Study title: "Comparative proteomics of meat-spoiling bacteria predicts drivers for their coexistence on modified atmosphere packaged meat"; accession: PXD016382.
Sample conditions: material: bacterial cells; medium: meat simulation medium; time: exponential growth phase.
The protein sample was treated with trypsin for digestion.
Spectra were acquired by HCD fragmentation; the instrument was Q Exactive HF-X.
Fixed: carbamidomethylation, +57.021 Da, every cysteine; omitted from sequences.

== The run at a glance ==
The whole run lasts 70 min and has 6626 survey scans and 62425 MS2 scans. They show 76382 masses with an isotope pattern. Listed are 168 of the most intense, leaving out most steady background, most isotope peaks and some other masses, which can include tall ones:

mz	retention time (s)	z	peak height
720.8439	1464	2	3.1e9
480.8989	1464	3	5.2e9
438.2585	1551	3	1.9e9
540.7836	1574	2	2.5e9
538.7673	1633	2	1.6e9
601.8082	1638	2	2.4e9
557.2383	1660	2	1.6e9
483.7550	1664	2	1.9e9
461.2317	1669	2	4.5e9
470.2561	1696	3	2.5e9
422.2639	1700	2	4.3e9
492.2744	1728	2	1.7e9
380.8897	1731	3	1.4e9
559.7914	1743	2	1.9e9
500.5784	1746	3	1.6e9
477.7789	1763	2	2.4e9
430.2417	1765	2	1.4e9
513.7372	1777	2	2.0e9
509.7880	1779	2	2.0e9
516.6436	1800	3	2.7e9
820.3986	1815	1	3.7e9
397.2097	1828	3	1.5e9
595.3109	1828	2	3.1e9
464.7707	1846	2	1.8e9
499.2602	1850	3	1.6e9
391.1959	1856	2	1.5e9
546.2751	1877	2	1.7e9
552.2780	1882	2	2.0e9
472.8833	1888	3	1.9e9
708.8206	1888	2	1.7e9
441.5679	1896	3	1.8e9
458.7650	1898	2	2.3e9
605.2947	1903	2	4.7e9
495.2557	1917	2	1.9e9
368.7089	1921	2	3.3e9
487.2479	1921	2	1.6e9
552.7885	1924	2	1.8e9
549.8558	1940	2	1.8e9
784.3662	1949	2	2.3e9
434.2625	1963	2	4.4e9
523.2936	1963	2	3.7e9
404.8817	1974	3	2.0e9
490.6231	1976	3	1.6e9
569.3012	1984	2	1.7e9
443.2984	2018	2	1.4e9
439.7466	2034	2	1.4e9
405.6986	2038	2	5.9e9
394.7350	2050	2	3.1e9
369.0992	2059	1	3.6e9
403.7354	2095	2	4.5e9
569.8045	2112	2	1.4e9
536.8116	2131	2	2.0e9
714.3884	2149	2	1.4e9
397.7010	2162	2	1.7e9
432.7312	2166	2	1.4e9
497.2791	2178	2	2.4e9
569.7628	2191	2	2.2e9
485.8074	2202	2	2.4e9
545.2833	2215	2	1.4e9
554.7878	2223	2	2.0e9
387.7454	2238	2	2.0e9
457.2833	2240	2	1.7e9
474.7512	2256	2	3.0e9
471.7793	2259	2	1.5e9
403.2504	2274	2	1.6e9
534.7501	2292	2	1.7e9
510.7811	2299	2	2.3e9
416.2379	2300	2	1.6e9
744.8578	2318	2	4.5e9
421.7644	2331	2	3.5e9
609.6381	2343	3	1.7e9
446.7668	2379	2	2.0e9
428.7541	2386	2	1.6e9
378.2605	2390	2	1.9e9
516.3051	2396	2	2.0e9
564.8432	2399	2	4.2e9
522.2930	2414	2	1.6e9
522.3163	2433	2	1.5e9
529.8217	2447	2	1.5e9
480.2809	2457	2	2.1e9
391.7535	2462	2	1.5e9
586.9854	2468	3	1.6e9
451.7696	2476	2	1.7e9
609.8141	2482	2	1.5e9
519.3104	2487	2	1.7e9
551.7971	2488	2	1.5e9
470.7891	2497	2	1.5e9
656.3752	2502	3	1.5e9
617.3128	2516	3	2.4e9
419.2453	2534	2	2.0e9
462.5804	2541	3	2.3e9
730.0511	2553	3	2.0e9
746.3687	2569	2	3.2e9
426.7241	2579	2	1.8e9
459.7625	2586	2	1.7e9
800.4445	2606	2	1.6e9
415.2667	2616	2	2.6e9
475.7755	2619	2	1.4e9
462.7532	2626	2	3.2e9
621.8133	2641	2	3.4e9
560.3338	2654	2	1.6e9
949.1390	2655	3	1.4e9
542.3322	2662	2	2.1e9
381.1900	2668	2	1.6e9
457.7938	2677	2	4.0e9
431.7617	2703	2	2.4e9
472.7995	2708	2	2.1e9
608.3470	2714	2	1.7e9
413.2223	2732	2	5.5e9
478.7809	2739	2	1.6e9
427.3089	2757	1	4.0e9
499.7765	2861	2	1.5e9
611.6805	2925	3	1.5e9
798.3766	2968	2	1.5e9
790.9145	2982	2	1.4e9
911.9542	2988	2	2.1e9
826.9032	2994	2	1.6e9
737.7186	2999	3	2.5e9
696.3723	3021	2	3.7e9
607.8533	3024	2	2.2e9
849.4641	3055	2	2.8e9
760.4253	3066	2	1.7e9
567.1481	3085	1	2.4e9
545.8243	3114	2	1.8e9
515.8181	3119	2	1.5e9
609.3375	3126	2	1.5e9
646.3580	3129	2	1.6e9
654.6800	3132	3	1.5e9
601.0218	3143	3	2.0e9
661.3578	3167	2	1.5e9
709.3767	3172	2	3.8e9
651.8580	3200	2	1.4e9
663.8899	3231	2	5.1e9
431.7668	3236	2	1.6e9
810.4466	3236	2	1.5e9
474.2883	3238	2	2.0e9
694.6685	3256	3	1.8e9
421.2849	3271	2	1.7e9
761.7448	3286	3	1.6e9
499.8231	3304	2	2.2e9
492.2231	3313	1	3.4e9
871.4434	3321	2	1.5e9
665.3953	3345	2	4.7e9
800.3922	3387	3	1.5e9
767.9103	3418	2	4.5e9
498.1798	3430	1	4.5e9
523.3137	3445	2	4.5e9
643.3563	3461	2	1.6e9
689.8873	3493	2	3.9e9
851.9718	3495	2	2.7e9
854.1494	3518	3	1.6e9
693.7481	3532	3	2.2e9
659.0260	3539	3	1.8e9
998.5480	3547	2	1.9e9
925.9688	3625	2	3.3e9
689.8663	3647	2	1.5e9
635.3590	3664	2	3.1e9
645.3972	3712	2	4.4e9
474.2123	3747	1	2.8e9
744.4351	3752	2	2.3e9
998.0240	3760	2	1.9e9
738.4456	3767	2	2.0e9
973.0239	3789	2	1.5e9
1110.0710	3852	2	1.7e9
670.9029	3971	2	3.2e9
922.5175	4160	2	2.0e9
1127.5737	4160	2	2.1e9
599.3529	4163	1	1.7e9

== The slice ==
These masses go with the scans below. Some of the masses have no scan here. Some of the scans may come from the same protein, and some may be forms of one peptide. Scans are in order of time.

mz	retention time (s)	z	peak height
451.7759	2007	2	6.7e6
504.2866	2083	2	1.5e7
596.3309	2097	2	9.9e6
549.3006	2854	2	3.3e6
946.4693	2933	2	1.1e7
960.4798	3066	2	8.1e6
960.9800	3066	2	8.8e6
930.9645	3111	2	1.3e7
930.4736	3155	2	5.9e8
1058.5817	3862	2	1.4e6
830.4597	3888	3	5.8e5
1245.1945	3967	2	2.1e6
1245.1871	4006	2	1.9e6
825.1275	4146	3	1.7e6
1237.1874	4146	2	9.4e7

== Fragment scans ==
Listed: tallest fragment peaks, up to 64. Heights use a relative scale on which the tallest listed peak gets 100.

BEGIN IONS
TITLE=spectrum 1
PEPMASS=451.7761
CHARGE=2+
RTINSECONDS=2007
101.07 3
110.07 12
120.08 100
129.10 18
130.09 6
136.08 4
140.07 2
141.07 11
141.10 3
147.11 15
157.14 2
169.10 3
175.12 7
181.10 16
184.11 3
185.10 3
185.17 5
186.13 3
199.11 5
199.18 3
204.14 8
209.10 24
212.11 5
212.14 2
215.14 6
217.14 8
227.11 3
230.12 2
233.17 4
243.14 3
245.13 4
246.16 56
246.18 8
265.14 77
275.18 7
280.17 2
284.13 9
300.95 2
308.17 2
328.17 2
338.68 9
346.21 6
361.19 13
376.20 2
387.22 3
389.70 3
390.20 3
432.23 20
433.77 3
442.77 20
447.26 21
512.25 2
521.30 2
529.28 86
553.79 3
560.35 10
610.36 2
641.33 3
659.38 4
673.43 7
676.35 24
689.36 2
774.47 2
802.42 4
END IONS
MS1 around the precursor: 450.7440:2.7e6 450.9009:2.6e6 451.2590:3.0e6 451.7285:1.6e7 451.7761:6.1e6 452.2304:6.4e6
Annotation: 147.11 y1 +K; 204.14 y2 +G; 275.18 y3 +A; 346.21 y4 +A; 447.26 y5 +T; 560.35 y6 +I; 673.43 y7 +L; 230.12 b2 +QT; 129.10 y1-18; 130.09 y1-17; 186.13 y2-18; 212.11 b2-18; 610.36 b6-18; 101.07 a1; 442.77 prec-18^2
Peptide: QTLITAAGK
Probability correct: 99%
Probable second peptide in the scan: EPFPADAR/2 at m/z 451.73, with 175.12 y1; 227.11 b2; 246.16 y2; 361.19 y3; 432.23 y4; 529.28 y5; 676.35 y6

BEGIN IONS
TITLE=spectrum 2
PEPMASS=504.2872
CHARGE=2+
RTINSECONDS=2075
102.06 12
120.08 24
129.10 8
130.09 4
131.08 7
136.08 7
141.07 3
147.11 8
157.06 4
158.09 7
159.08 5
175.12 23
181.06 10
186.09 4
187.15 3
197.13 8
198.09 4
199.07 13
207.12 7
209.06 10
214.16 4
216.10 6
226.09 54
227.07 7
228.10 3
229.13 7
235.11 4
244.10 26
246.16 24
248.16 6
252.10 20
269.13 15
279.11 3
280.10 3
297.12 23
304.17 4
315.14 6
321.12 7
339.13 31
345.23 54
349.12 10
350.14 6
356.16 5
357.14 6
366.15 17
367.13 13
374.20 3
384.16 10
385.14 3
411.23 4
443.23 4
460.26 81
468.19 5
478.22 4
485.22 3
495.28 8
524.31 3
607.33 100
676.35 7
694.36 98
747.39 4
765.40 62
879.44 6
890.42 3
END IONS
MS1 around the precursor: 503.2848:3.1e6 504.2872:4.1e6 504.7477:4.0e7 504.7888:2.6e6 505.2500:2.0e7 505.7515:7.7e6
Annotation: 147.11 y1 +K; 248.16 y2 +T; 411.23 y3 +Y; 524.31 y4 +L; 130.09 y1-17; 214.16 a2; 495.28 prec-18^2; 136.08 Y immonium
Peptide: QLNQLYTK
Probability correct: 90%

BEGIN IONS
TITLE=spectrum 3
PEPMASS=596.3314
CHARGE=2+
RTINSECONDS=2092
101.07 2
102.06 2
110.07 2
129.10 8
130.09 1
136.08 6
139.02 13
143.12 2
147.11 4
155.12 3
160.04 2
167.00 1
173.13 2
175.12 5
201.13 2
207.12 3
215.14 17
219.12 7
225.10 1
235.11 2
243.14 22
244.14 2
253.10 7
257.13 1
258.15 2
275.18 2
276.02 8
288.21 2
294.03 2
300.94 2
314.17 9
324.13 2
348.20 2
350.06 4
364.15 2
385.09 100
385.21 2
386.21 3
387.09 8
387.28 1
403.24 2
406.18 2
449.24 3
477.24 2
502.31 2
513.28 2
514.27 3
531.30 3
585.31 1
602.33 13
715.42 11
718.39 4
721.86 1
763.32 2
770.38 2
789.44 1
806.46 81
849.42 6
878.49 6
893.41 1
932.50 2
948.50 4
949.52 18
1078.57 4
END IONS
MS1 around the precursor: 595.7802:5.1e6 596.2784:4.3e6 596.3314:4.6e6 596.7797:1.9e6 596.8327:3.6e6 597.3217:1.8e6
Annotation: 147.11 y1 +K; 275.18 y2 +Q; 403.24 y3 +Q; 531.30 y4 +Q; 602.33 y5 +A; 715.42 y6 +L; 878.49 y7 +Y; 949.52 y8 +A; 1078.57 y9 +E; 243.14 b2 +IE; 314.17 b3 +A; 477.24 b4 +Y; 129.10 y1-18; 130.09 y1-17; 258.15 y2-17; 386.21 y3-17; 513.28 y4-18; 514.27 y4-17; 585.31 y5-17; 932.50 y8-17; 215.14 a2; 449.24 a4; 348.20 int AYL; 364.15 int EAY; 101.07 Q immonium; 102.06 E immonium; 136.08 Y immonium
Peptide: IEAYLAQQQK
Probability correct: 99%

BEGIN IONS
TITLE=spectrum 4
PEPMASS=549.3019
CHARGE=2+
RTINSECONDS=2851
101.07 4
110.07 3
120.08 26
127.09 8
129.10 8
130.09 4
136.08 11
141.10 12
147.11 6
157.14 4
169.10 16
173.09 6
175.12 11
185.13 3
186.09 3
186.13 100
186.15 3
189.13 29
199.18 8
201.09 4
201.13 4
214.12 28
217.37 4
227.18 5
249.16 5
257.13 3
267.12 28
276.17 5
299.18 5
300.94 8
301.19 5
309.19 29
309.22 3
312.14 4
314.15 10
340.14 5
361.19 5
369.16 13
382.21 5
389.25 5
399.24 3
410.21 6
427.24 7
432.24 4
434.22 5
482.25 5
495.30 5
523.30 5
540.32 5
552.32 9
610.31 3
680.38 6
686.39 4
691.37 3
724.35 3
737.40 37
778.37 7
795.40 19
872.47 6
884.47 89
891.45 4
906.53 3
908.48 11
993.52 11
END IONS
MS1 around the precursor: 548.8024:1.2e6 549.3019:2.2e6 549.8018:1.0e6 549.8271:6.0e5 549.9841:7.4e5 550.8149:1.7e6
Annotation: 175.12 y1 +R; 276.17 y2 +T; 389.25 y3 +L; 552.32 y4 +Y; 680.38 y5 +Q; 737.40 y6 +G; 884.47 y7 +F; 214.12 b2 +NV; 361.19 b3 +F; 434.22 y7-17^2; 186.13 a2; 186.09 int GQ; 101.07 Q immonium; 120.08 F immonium; 136.08 Y immonium
Peptide: NVFGQYLTR
Probability correct: 90%

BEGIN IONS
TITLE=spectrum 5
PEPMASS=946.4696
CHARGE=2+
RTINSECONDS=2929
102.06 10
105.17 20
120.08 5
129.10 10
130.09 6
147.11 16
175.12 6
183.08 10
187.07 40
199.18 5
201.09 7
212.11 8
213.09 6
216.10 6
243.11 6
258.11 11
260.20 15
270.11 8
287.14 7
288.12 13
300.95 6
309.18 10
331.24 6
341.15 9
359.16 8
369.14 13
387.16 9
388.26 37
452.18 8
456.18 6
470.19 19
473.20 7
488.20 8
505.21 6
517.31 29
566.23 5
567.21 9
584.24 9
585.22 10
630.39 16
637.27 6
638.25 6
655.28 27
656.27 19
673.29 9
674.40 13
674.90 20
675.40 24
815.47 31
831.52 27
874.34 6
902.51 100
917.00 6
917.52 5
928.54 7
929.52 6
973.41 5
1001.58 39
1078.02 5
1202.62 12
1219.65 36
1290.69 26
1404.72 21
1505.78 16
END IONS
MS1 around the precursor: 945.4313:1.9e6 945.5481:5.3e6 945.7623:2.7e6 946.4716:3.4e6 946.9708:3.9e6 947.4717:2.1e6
Annotation: 147.11 y1 +K; 260.20 y2 +L; 331.24 y3 +A; 388.26 y4 +G; 517.31 y5 +E; 630.39 y6 +I; 815.47 y8 +GQ; 902.51 y9 +S; 1001.58 y10 +V; 1219.65 y11 +W(diox); 1290.69 y12 +A; 1404.72 y13 +N; 1505.78 y14 +T; 201.09 b2 +EA; 258.11 b3 +G; 387.16 b4 +E; 488.20 b5 +T; 673.29 b7 +NA; 129.10 y1-18; 130.09 y1-17; 1202.62 y11-17; 183.08 b2-18; 369.14 b4-18; 470.19 b5-18; 584.24 b6-18; 585.22 b6-17; 655.28 b7-18; 973.41 b9-17; 102.06 a1; 359.16 a4; 187.07 int GE; 216.10 int TN; 270.11 int GET-18; 287.14 int TNA; 288.12 int GET; 505.21 int TNAW(diox)
Peptide: EAGETNAW(diox)VSGQIEGALK
Probability correct: 90%

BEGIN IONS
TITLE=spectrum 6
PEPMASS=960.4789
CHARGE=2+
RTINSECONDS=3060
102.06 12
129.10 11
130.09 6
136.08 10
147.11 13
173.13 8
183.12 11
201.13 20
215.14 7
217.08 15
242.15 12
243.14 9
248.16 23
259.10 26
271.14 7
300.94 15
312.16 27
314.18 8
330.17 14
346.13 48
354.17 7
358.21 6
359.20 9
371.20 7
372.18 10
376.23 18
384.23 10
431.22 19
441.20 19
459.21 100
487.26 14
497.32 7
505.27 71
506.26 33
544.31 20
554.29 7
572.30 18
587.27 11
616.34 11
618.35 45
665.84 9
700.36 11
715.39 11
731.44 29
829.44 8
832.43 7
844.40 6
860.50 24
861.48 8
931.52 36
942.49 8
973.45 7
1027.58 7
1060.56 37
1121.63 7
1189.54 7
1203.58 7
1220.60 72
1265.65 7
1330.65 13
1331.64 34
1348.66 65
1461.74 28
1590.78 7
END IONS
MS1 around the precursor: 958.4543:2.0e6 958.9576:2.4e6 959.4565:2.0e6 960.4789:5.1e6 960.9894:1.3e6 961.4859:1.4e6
Annotation: 147.11 y1 +K; 248.16 y2 +T; 376.23 y3 +Q; 505.27 y4 +E; 618.35 y5 +I; 731.44 y6 +L; 931.52 y8 +AE; 1060.56 y9 +E; 1220.60 y10 +C; 1348.66 y11 +Q; 1461.74 y12 +I; 1590.78 y13 +E; 201.13 b2 +IS; 330.17 b3 +E; 459.21 b4 +E; 572.30 b5 +I; 700.36 b6 +Q; 129.10 y1-18; 130.09 y1-17; 358.21 y3-18; 359.20 y3-17; 487.26 y4-18; 1203.58 y10-17; 1330.65 y11-18; 1331.64 y11-17; 183.12 b2-18; 312.16 b3-18; 441.20 b4-18; 554.29 b5-18; 173.13 a2; 431.22 a4; 544.31 a5; 215.14 int EI-28; 217.08 int SE; 242.15 int IQ; 243.14 int EI; 259.10 int EE; 314.18 int AEL; 346.13 int SEE; 354.17 int EEI-18; 371.20 int EIQ; 372.18 int EEI; 102.06 E immonium
Peptide: ISEEIQCEAELIEQTK
Probability correct: 99%

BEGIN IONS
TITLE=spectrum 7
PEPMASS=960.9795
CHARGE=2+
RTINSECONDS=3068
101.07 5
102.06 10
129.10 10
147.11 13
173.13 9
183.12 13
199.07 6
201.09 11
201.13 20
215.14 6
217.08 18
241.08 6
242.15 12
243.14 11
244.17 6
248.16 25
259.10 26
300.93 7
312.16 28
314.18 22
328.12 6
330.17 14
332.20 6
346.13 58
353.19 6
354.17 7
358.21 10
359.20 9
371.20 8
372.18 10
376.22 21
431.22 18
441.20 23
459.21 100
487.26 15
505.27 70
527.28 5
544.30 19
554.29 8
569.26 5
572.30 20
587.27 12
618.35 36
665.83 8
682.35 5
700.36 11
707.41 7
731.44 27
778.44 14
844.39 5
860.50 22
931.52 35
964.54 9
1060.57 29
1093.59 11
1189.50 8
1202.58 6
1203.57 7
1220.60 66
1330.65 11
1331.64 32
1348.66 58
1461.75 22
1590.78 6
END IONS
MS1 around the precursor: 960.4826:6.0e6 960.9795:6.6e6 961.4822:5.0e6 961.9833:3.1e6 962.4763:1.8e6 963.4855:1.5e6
Annotation: 147.11 y1 +K; 248.16 y2 +T; 376.22 y3 +Q; 505.27 y4 +E; 618.35 y5 +I; 731.44 y6 +L; 931.52 y8 +AE; 1060.57 y9 +E; 1220.60 y10 +C; 1348.66 y11 +Q; 1461.75 y12 +I; 1590.78 y13 +E; 201.13 b2 +IS; 330.17 b3 +E; 459.21 b4 +E; 572.30 b5 +I; 700.36 b6 +Q; 129.10 y1-18; 358.21 y3-18; 359.20 y3-17; 487.26 y4-18; 1202.58 y10-18; 1203.57 y10-17; 1330.65 y11-18; 1331.64 y11-17; 665.83 y11-18^2; 183.12 b2-18; 312.16 b3-18; 441.20 b4-18; 554.29 b5-18; 682.35 b6-18; 173.13 a2; 431.22 a4; 544.30 a5; 199.07 int SE-18; 201.09 int EA; 215.14 int EI-28; 217.08 int SE; 241.08 int EE-18; 242.15 int IQ; 243.14 int EI; 259.10 int EE; 314.18 int AEL; 328.12 int SEE-18; 346.13 int SEE; 353.19 int EIQ-18; 354.17 int EEI-18; 371.20 int EIQ; 372.18 int EEI; 101.07 Q immonium; 102.06 E immonium
Peptide: ISEEIQCEAELIEQTK isolated at M+1
Probability correct: 99%

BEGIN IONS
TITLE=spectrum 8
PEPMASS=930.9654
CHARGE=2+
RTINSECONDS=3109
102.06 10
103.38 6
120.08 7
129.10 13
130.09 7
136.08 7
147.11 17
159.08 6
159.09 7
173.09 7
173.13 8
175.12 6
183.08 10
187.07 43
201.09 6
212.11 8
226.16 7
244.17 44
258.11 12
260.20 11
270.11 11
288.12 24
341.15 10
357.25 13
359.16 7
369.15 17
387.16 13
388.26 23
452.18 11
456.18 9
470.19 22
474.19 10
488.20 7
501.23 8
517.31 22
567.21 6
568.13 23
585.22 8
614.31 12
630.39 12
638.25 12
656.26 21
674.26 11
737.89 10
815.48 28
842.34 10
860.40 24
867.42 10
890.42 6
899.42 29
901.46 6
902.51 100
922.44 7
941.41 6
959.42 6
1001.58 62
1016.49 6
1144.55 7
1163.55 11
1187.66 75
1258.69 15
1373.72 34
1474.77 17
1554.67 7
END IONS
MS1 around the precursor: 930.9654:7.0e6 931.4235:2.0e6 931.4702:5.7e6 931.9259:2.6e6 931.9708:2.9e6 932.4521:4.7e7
Compared with scan 5, the neutral mass is about 31.01 Da lighter. The peaks in common include that scan's y1, y2, y4, y5, y6, y8, y9 and y10. Shifted by that mass: scan 5's y13 to 1373.72, y14 to 1474.77.
Annotation: 147.11 y1 +K; 260.20 y2 +L; 388.26 y4 +GA; 517.31 y5 +E; 630.39 y6 +I; 815.48 y8 +GQ; 902.51 y9 +S; 1001.58 y10 +V; 1187.66 y11 +W; 1258.69 y12 +A; 1373.72 y13 +N(deam); 1474.77 y14 +T; 737.89 y14^2; 201.09 b2 +EA; 258.11 b3 +G; 387.16 b4 +E; 488.20 b5 +T; 674.26 b7 +N(deam)A; 959.42 b9 +WV; 129.10 y1-18; 130.09 y1-17; 183.08 b2-18; 369.15 b4-18; 470.19 b5-18; 585.22 b6-18; 656.26 b7-18; 842.34 b8-18; 941.41 b9-18; 102.06 a1; 173.09 a2; 359.16 a4; 922.44 prec-17^2; 159.08 int GE-28; 187.07 int GE; 270.11 int GET-18; 288.12 int GET; 159.09 W immonium
Peptide: EAGETN(deam)AWVSGQIEGALK
Probability correct: 99%

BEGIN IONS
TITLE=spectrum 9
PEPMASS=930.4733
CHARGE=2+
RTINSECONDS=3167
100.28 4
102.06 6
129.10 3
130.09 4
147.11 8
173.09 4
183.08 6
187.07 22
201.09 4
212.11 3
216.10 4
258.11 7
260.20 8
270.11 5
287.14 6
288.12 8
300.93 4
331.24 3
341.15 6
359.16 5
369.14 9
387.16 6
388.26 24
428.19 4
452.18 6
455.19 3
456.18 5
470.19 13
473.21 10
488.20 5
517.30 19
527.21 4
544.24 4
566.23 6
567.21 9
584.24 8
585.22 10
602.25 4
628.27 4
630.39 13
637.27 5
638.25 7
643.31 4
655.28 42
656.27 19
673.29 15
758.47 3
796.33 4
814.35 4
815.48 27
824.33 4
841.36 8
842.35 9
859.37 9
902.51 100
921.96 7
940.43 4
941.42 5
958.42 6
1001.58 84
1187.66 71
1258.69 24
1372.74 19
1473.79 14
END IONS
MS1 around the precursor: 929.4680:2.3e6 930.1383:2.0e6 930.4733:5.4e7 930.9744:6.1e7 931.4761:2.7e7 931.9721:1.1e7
Against scan 8, this peptide measures about 0.98 Da lighter. The peaks in common include that scan's y4, y5, y6, y8, y9, y10, y11 and y12. Moved by the same mass: that scan's b7 to 673.29, y13 to 1372.74, y14 to 1473.79.
Annotation: 147.11 y1 +K; 260.20 y2 +L; 331.24 y3 +A; 388.26 y4 +G; 517.30 y5 +E; 630.39 y6 +I; 815.48 y8 +GQ; 902.51 y9 +S; 1001.58 y10 +V; 1187.66 y11 +W; 1258.69 y12 +A; 1372.74 y13 +N; 1473.79 y14 +T; 201.09 b2 +EA; 258.11 b3 +G; 387.16 b4 +E; 488.20 b5 +T; 602.25 b6 +N; 673.29 b7 +A; 859.37 b8 +W; 129.10 y1-18; 130.09 y1-17; 183.08 b2-18; 369.14 b4-18; 470.19 b5-18; 584.24 b6-18; 585.22 b6-17; 655.28 b7-18; 656.27 b7-17; 841.36 b8-18; 842.35 b8-17; 940.43 b9-18; 941.42 b9-17; 102.06 a1; 173.09 a2; 359.16 a4; 921.96 prec-17^2; 187.07 int GE; 216.10 int TN; 270.11 int GET-18; 287.14 int TNA; 288.12 int GET
Peptide: EAGETNAWVSGQIEGALK
Probability correct: 99%

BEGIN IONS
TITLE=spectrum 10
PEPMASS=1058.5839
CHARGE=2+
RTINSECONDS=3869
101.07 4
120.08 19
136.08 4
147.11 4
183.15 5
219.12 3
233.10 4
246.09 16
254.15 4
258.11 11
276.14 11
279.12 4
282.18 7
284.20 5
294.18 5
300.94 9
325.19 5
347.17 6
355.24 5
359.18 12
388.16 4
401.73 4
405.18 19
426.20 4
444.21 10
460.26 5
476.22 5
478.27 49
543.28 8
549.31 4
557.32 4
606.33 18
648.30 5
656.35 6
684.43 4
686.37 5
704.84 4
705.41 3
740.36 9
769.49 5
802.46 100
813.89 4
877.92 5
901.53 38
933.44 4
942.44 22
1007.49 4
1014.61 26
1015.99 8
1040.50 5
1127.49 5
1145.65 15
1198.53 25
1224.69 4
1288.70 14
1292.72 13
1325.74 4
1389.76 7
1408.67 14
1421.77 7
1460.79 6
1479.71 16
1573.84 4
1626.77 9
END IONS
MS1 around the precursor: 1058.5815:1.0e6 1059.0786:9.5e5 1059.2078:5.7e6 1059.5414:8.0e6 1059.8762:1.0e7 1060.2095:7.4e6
Annotation: 147.11 y1 +K; 1288.70 y12; 1389.76 y13 +T; 1460.79 y14 +A; 1573.84 y15 +L; 444.21 b5; 543.28 b6 +V; 1325.74 y13-64; 686.37 y13-18^2; 426.20 b5-18
Peptide: SGDLAVLATPALVAM(ox)LEETAK
Probability correct: 90%

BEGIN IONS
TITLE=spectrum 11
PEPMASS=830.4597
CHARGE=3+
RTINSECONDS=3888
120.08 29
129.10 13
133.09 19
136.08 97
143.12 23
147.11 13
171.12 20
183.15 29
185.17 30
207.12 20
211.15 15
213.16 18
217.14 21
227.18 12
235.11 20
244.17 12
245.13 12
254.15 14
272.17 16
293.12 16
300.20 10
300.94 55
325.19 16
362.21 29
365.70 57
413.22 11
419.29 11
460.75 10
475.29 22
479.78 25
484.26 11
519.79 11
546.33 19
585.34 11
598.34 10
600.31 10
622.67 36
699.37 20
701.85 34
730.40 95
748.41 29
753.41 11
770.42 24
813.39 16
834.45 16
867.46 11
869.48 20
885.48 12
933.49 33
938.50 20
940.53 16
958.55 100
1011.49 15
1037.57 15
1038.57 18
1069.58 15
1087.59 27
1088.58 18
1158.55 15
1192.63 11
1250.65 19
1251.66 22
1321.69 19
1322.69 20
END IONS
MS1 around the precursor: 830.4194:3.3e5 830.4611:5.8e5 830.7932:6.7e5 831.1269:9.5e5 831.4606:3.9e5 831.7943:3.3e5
Annotation: 147.11 y1 +K; 362.21 y4 +GTG; 475.29 y5 +I; 546.33 y6 +A; 748.41 y7 +W(ox); 958.55 y9 +PI; 479.78 y9^2; 1087.59 y10 +E; 1250.65 y11 +Y; 1321.69 y12 +A; 171.12 b2 +GL; 272.17 b3 +T; 699.37 b7; 770.42 b8 +A; 869.48 b9 +V; 129.10 y1-18; 730.40 y7-18; 365.70 y7-18^2; 940.53 y9-18; 1069.58 y10-18; 254.15 b3-18; 325.19 b4-18; 938.50 b10-18; 1037.57 b11-18; 143.12 a2; 244.17 a3; 183.15 int PI-28; 185.17 int VI-28; 207.12 int AY-28; 211.15 int PI; 213.16 int VI; 235.11 int AY; 293.12 int YE; 300.20 int SVI; 413.22 int PIW(ox); 484.26 int PIW(ox)A; 136.08 Y immonium; 1038.57 b11-18 13C; 1251.66 y11 13C; 1322.69 y12 13C
Peptide: GLTAEQVAVSVIAYEPIW(ox)AIGTGK
Probability correct: 75%

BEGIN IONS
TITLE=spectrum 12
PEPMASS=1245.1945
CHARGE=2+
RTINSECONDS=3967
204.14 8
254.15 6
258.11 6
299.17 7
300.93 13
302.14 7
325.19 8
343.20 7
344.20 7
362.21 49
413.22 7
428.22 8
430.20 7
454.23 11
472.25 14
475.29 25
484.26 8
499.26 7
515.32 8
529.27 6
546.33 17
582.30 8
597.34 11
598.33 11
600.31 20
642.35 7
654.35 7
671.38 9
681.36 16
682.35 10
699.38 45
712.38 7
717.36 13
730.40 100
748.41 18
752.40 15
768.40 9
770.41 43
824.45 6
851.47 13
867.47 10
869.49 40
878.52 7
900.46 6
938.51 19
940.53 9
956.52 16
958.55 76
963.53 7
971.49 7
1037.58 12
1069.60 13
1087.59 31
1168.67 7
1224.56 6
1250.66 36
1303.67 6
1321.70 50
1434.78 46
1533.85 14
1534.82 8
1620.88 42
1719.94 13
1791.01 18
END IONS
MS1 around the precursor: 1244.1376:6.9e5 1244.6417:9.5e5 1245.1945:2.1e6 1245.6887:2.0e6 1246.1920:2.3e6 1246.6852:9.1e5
Annotation: 204.14 y2 +GK; 362.21 y4 +GT; 475.29 y5 +I; 546.33 y6 +A; 748.41 y7 +W(ox); 958.55 y9 +PI; 1087.59 y10 +E; 1250.66 y11 +Y; 1321.70 y12 +A; 1434.78 y13 +I; 1533.85 y14 +V; 1620.88 y15 +S; 1719.94 y16 +V; 343.20 b4; 472.25 b5 +E; 600.31 b6 +Q; 699.38 b7 +V; 770.41 b8 +A; 869.49 b9 +V; 956.52 b10 +S; 1168.67 b12 +VI; 344.20 y4-18; 730.40 y7-18; 940.53 y9-18; 1303.67 y12-18; 254.15 b3-18; 325.19 b4-18; 454.23 b5-18; 582.30 b6-18; 681.36 b7-18; 682.35 b7-17; 752.40 b8-18; 851.47 b9-18; 938.51 b10-18; 1037.58 b11-18; 671.38 a7; 258.11 int EQ; 299.17 int QVA; 302.14 int TAE; 413.22 int PIW(ox); 428.22 int AEQV; 430.20 int TAEQ; 484.26 int PIW(ox)A; 597.34 int PIW(ox)AI
Peptide: GLTAEQVAVSVIAYEPIW(ox)AIGTGK
Probability correct: 90%

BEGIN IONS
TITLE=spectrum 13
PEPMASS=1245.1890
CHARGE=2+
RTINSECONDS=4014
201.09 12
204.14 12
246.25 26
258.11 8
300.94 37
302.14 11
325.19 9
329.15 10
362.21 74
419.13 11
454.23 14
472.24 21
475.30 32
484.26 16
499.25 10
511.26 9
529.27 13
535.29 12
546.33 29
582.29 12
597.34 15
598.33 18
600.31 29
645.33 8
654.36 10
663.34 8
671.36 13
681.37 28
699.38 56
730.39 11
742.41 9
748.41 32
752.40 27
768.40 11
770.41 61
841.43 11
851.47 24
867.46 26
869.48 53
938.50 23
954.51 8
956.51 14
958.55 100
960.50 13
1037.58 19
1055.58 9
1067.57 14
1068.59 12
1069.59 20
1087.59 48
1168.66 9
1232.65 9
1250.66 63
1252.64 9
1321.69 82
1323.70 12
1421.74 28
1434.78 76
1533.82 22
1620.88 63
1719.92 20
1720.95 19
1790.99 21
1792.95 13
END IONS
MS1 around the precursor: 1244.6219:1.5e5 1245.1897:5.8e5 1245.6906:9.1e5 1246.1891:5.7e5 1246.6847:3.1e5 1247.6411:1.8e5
Same precursor as scan 12. The peaks in common include scan 12's y6, y7, y9, y10, y11, y12, y13 and y15.
Annotation: 204.14 y2 +GK; 362.21 y4 +GT; 475.30 y5 +I; 546.33 y6 +A; 748.41 y7 +W(ox); 958.55 y9 +PI; 1087.59 y10 +E; 1250.66 y11 +Y; 1321.69 y12 +A; 1434.78 y13 +I; 1620.88 y15 +SV; 1790.99 y17 +AV; 472.24 b5; 600.31 b6 +Q; 699.38 b7 +V; 770.41 b8 +A; 869.48 b9 +V; 956.51 b10 +S; 1055.58 b11 +V; 1168.66 b12 +I; 730.39 y7-18; 1069.59 y10-18; 1232.65 y11-18; 325.19 b4-18; 454.23 b5-18; 582.29 b6-18; 681.37 b7-18; 752.40 b8-18; 851.47 b9-18; 938.50 b10-18; 1037.58 b11-18; 201.09 int AE; 258.11 int EQ; 302.14 int TAE; 329.15 int AEQ; 484.26 int PIW(ox)A; 597.34 int PIW(ox)AI
Peptide: GLTAEQVAVSVIAYEPIW(ox)AIGTGK
Probability correct: 90%

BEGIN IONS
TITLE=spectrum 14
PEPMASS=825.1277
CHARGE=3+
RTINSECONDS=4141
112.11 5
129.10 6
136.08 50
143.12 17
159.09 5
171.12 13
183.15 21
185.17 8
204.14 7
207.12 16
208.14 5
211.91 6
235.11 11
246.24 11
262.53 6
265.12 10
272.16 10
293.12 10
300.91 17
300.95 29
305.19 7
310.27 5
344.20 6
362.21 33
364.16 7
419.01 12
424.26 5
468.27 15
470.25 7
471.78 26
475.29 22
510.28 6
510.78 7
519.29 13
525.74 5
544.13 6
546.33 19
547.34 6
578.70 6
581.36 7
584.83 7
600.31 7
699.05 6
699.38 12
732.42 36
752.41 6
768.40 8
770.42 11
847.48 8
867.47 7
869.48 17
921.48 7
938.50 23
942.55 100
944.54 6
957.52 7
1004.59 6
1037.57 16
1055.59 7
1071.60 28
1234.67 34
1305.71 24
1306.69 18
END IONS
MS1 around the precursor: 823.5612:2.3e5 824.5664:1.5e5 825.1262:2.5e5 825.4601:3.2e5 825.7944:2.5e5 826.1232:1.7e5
Against scan 13, the neutral mass is about 16.00 Da lighter. The peaks in common include scan 13's b7, b8, b9, b11, y2, y4, y5 and y6. Shifted by that mass: that scan's y7 to 732.42, y9 to 942.55, y10 to 1071.60, y11 to 1234.67, y12 to 1305.71.
Annotation: 204.14 y2 +GK; 305.19 y3 +T; 362.21 y4 +G; 475.29 y5 +I; 546.33 y6 +A; 732.42 y7 +W; 942.55 y9 +PI; 471.78 y9^2; 1071.60 y10 +E; 1234.67 y11 +Y; 1305.71 y12 +A; 171.12 b2 +GL; 272.16 b3 +T; 600.31 b6 +AEQ; 699.38 b7 +V; 770.42 b8 +A; 869.48 b9 +V; 1055.59 b11 +SV; 129.10 y1-18; 344.20 y4-18; 752.41 b8-18; 938.50 b10-18; 1037.57 b11-18; 143.12 a2; 207.12 int AY-28; 235.11 int AY; 265.12 int YE-28; 293.12 int YE; 364.16 int AYE; 468.27 int PIWA; 136.08 Y immonium; 159.09 W immonium
Peptide: GLTAEQVAVSVIAYEPIWAIGTGK
Probability correct: 99%

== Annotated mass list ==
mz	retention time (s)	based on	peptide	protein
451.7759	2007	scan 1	QTLITAAGK	Metallophosphoesterase (A0AAW9JTN0)
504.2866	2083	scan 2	QLNQLYTK	Metallophosphoesterase (A0AAW9JTN0)
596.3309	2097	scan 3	IEAYLAQQQK	Metallophosphoesterase (A0AAW9JTN0)
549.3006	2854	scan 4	NVFGQYLTR	Metallophosphoesterase (A0AAW9JTN0)
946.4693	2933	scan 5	EAGETNAW(diox)VSGQIEGALK	tpiA
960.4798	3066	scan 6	ISEEIQCEAELIEQTK	Hotdog domain-containing protein (A0AAW9JYT2)
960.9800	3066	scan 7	ISEEIQCEAELIEQTK isolated at M+1	Hotdog domain-containing protein (A0AAW9JYT2)
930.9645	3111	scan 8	EAGETN(deam)AWVSGQIEGALK	tpiA
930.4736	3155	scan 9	EAGETNAWVSGQIEGALK	tpiA
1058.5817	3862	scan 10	SGDLAVLATPALVAM(ox)LEETAK	Hotdog domain-containing protein (A0AAW9JYT2)
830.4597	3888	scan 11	GLTAEQVAVSVIAYEPIW(ox)AIGTGK (uncertain)	tpiA, if the peptide is right
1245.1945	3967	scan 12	GLTAEQVAVSVIAYEPIW(ox)AIGTGK	tpiA
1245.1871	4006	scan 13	GLTAEQVAVSVIAYEPIW(ox)AIGTGK	tpiA
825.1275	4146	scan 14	GLTAEQVAVSVIAYEPIWAIGTGK	tpiA
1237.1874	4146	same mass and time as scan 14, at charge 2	GLTAEQVAVSVIAYEPIWAIGTGK	tpiA

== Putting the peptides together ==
- Scans 1, 2, 3 and 4: 4 peptides of Metallophosphoesterase (RAK27_00075, A0AAW9JTN0). These scans cover residues 22-31, 90-97, 215-223 and 447-455 of its 460 residues.
- Scans 5, 8, 9, 12, 13 and 14: 2 peptides of Triosephosphate isomerase (tpiA, A0AAW9K5N2). These scans cover residues 135-176 of its 251 residues. Scan 11 may belong here too.
- Scans 6, 7 and 10: 2 peptides of Hotdog domain-containing protein (RAK27_17550, A0AAW9JYT2). These scans cover residues 22-42 and 70-85 of its 122 residues.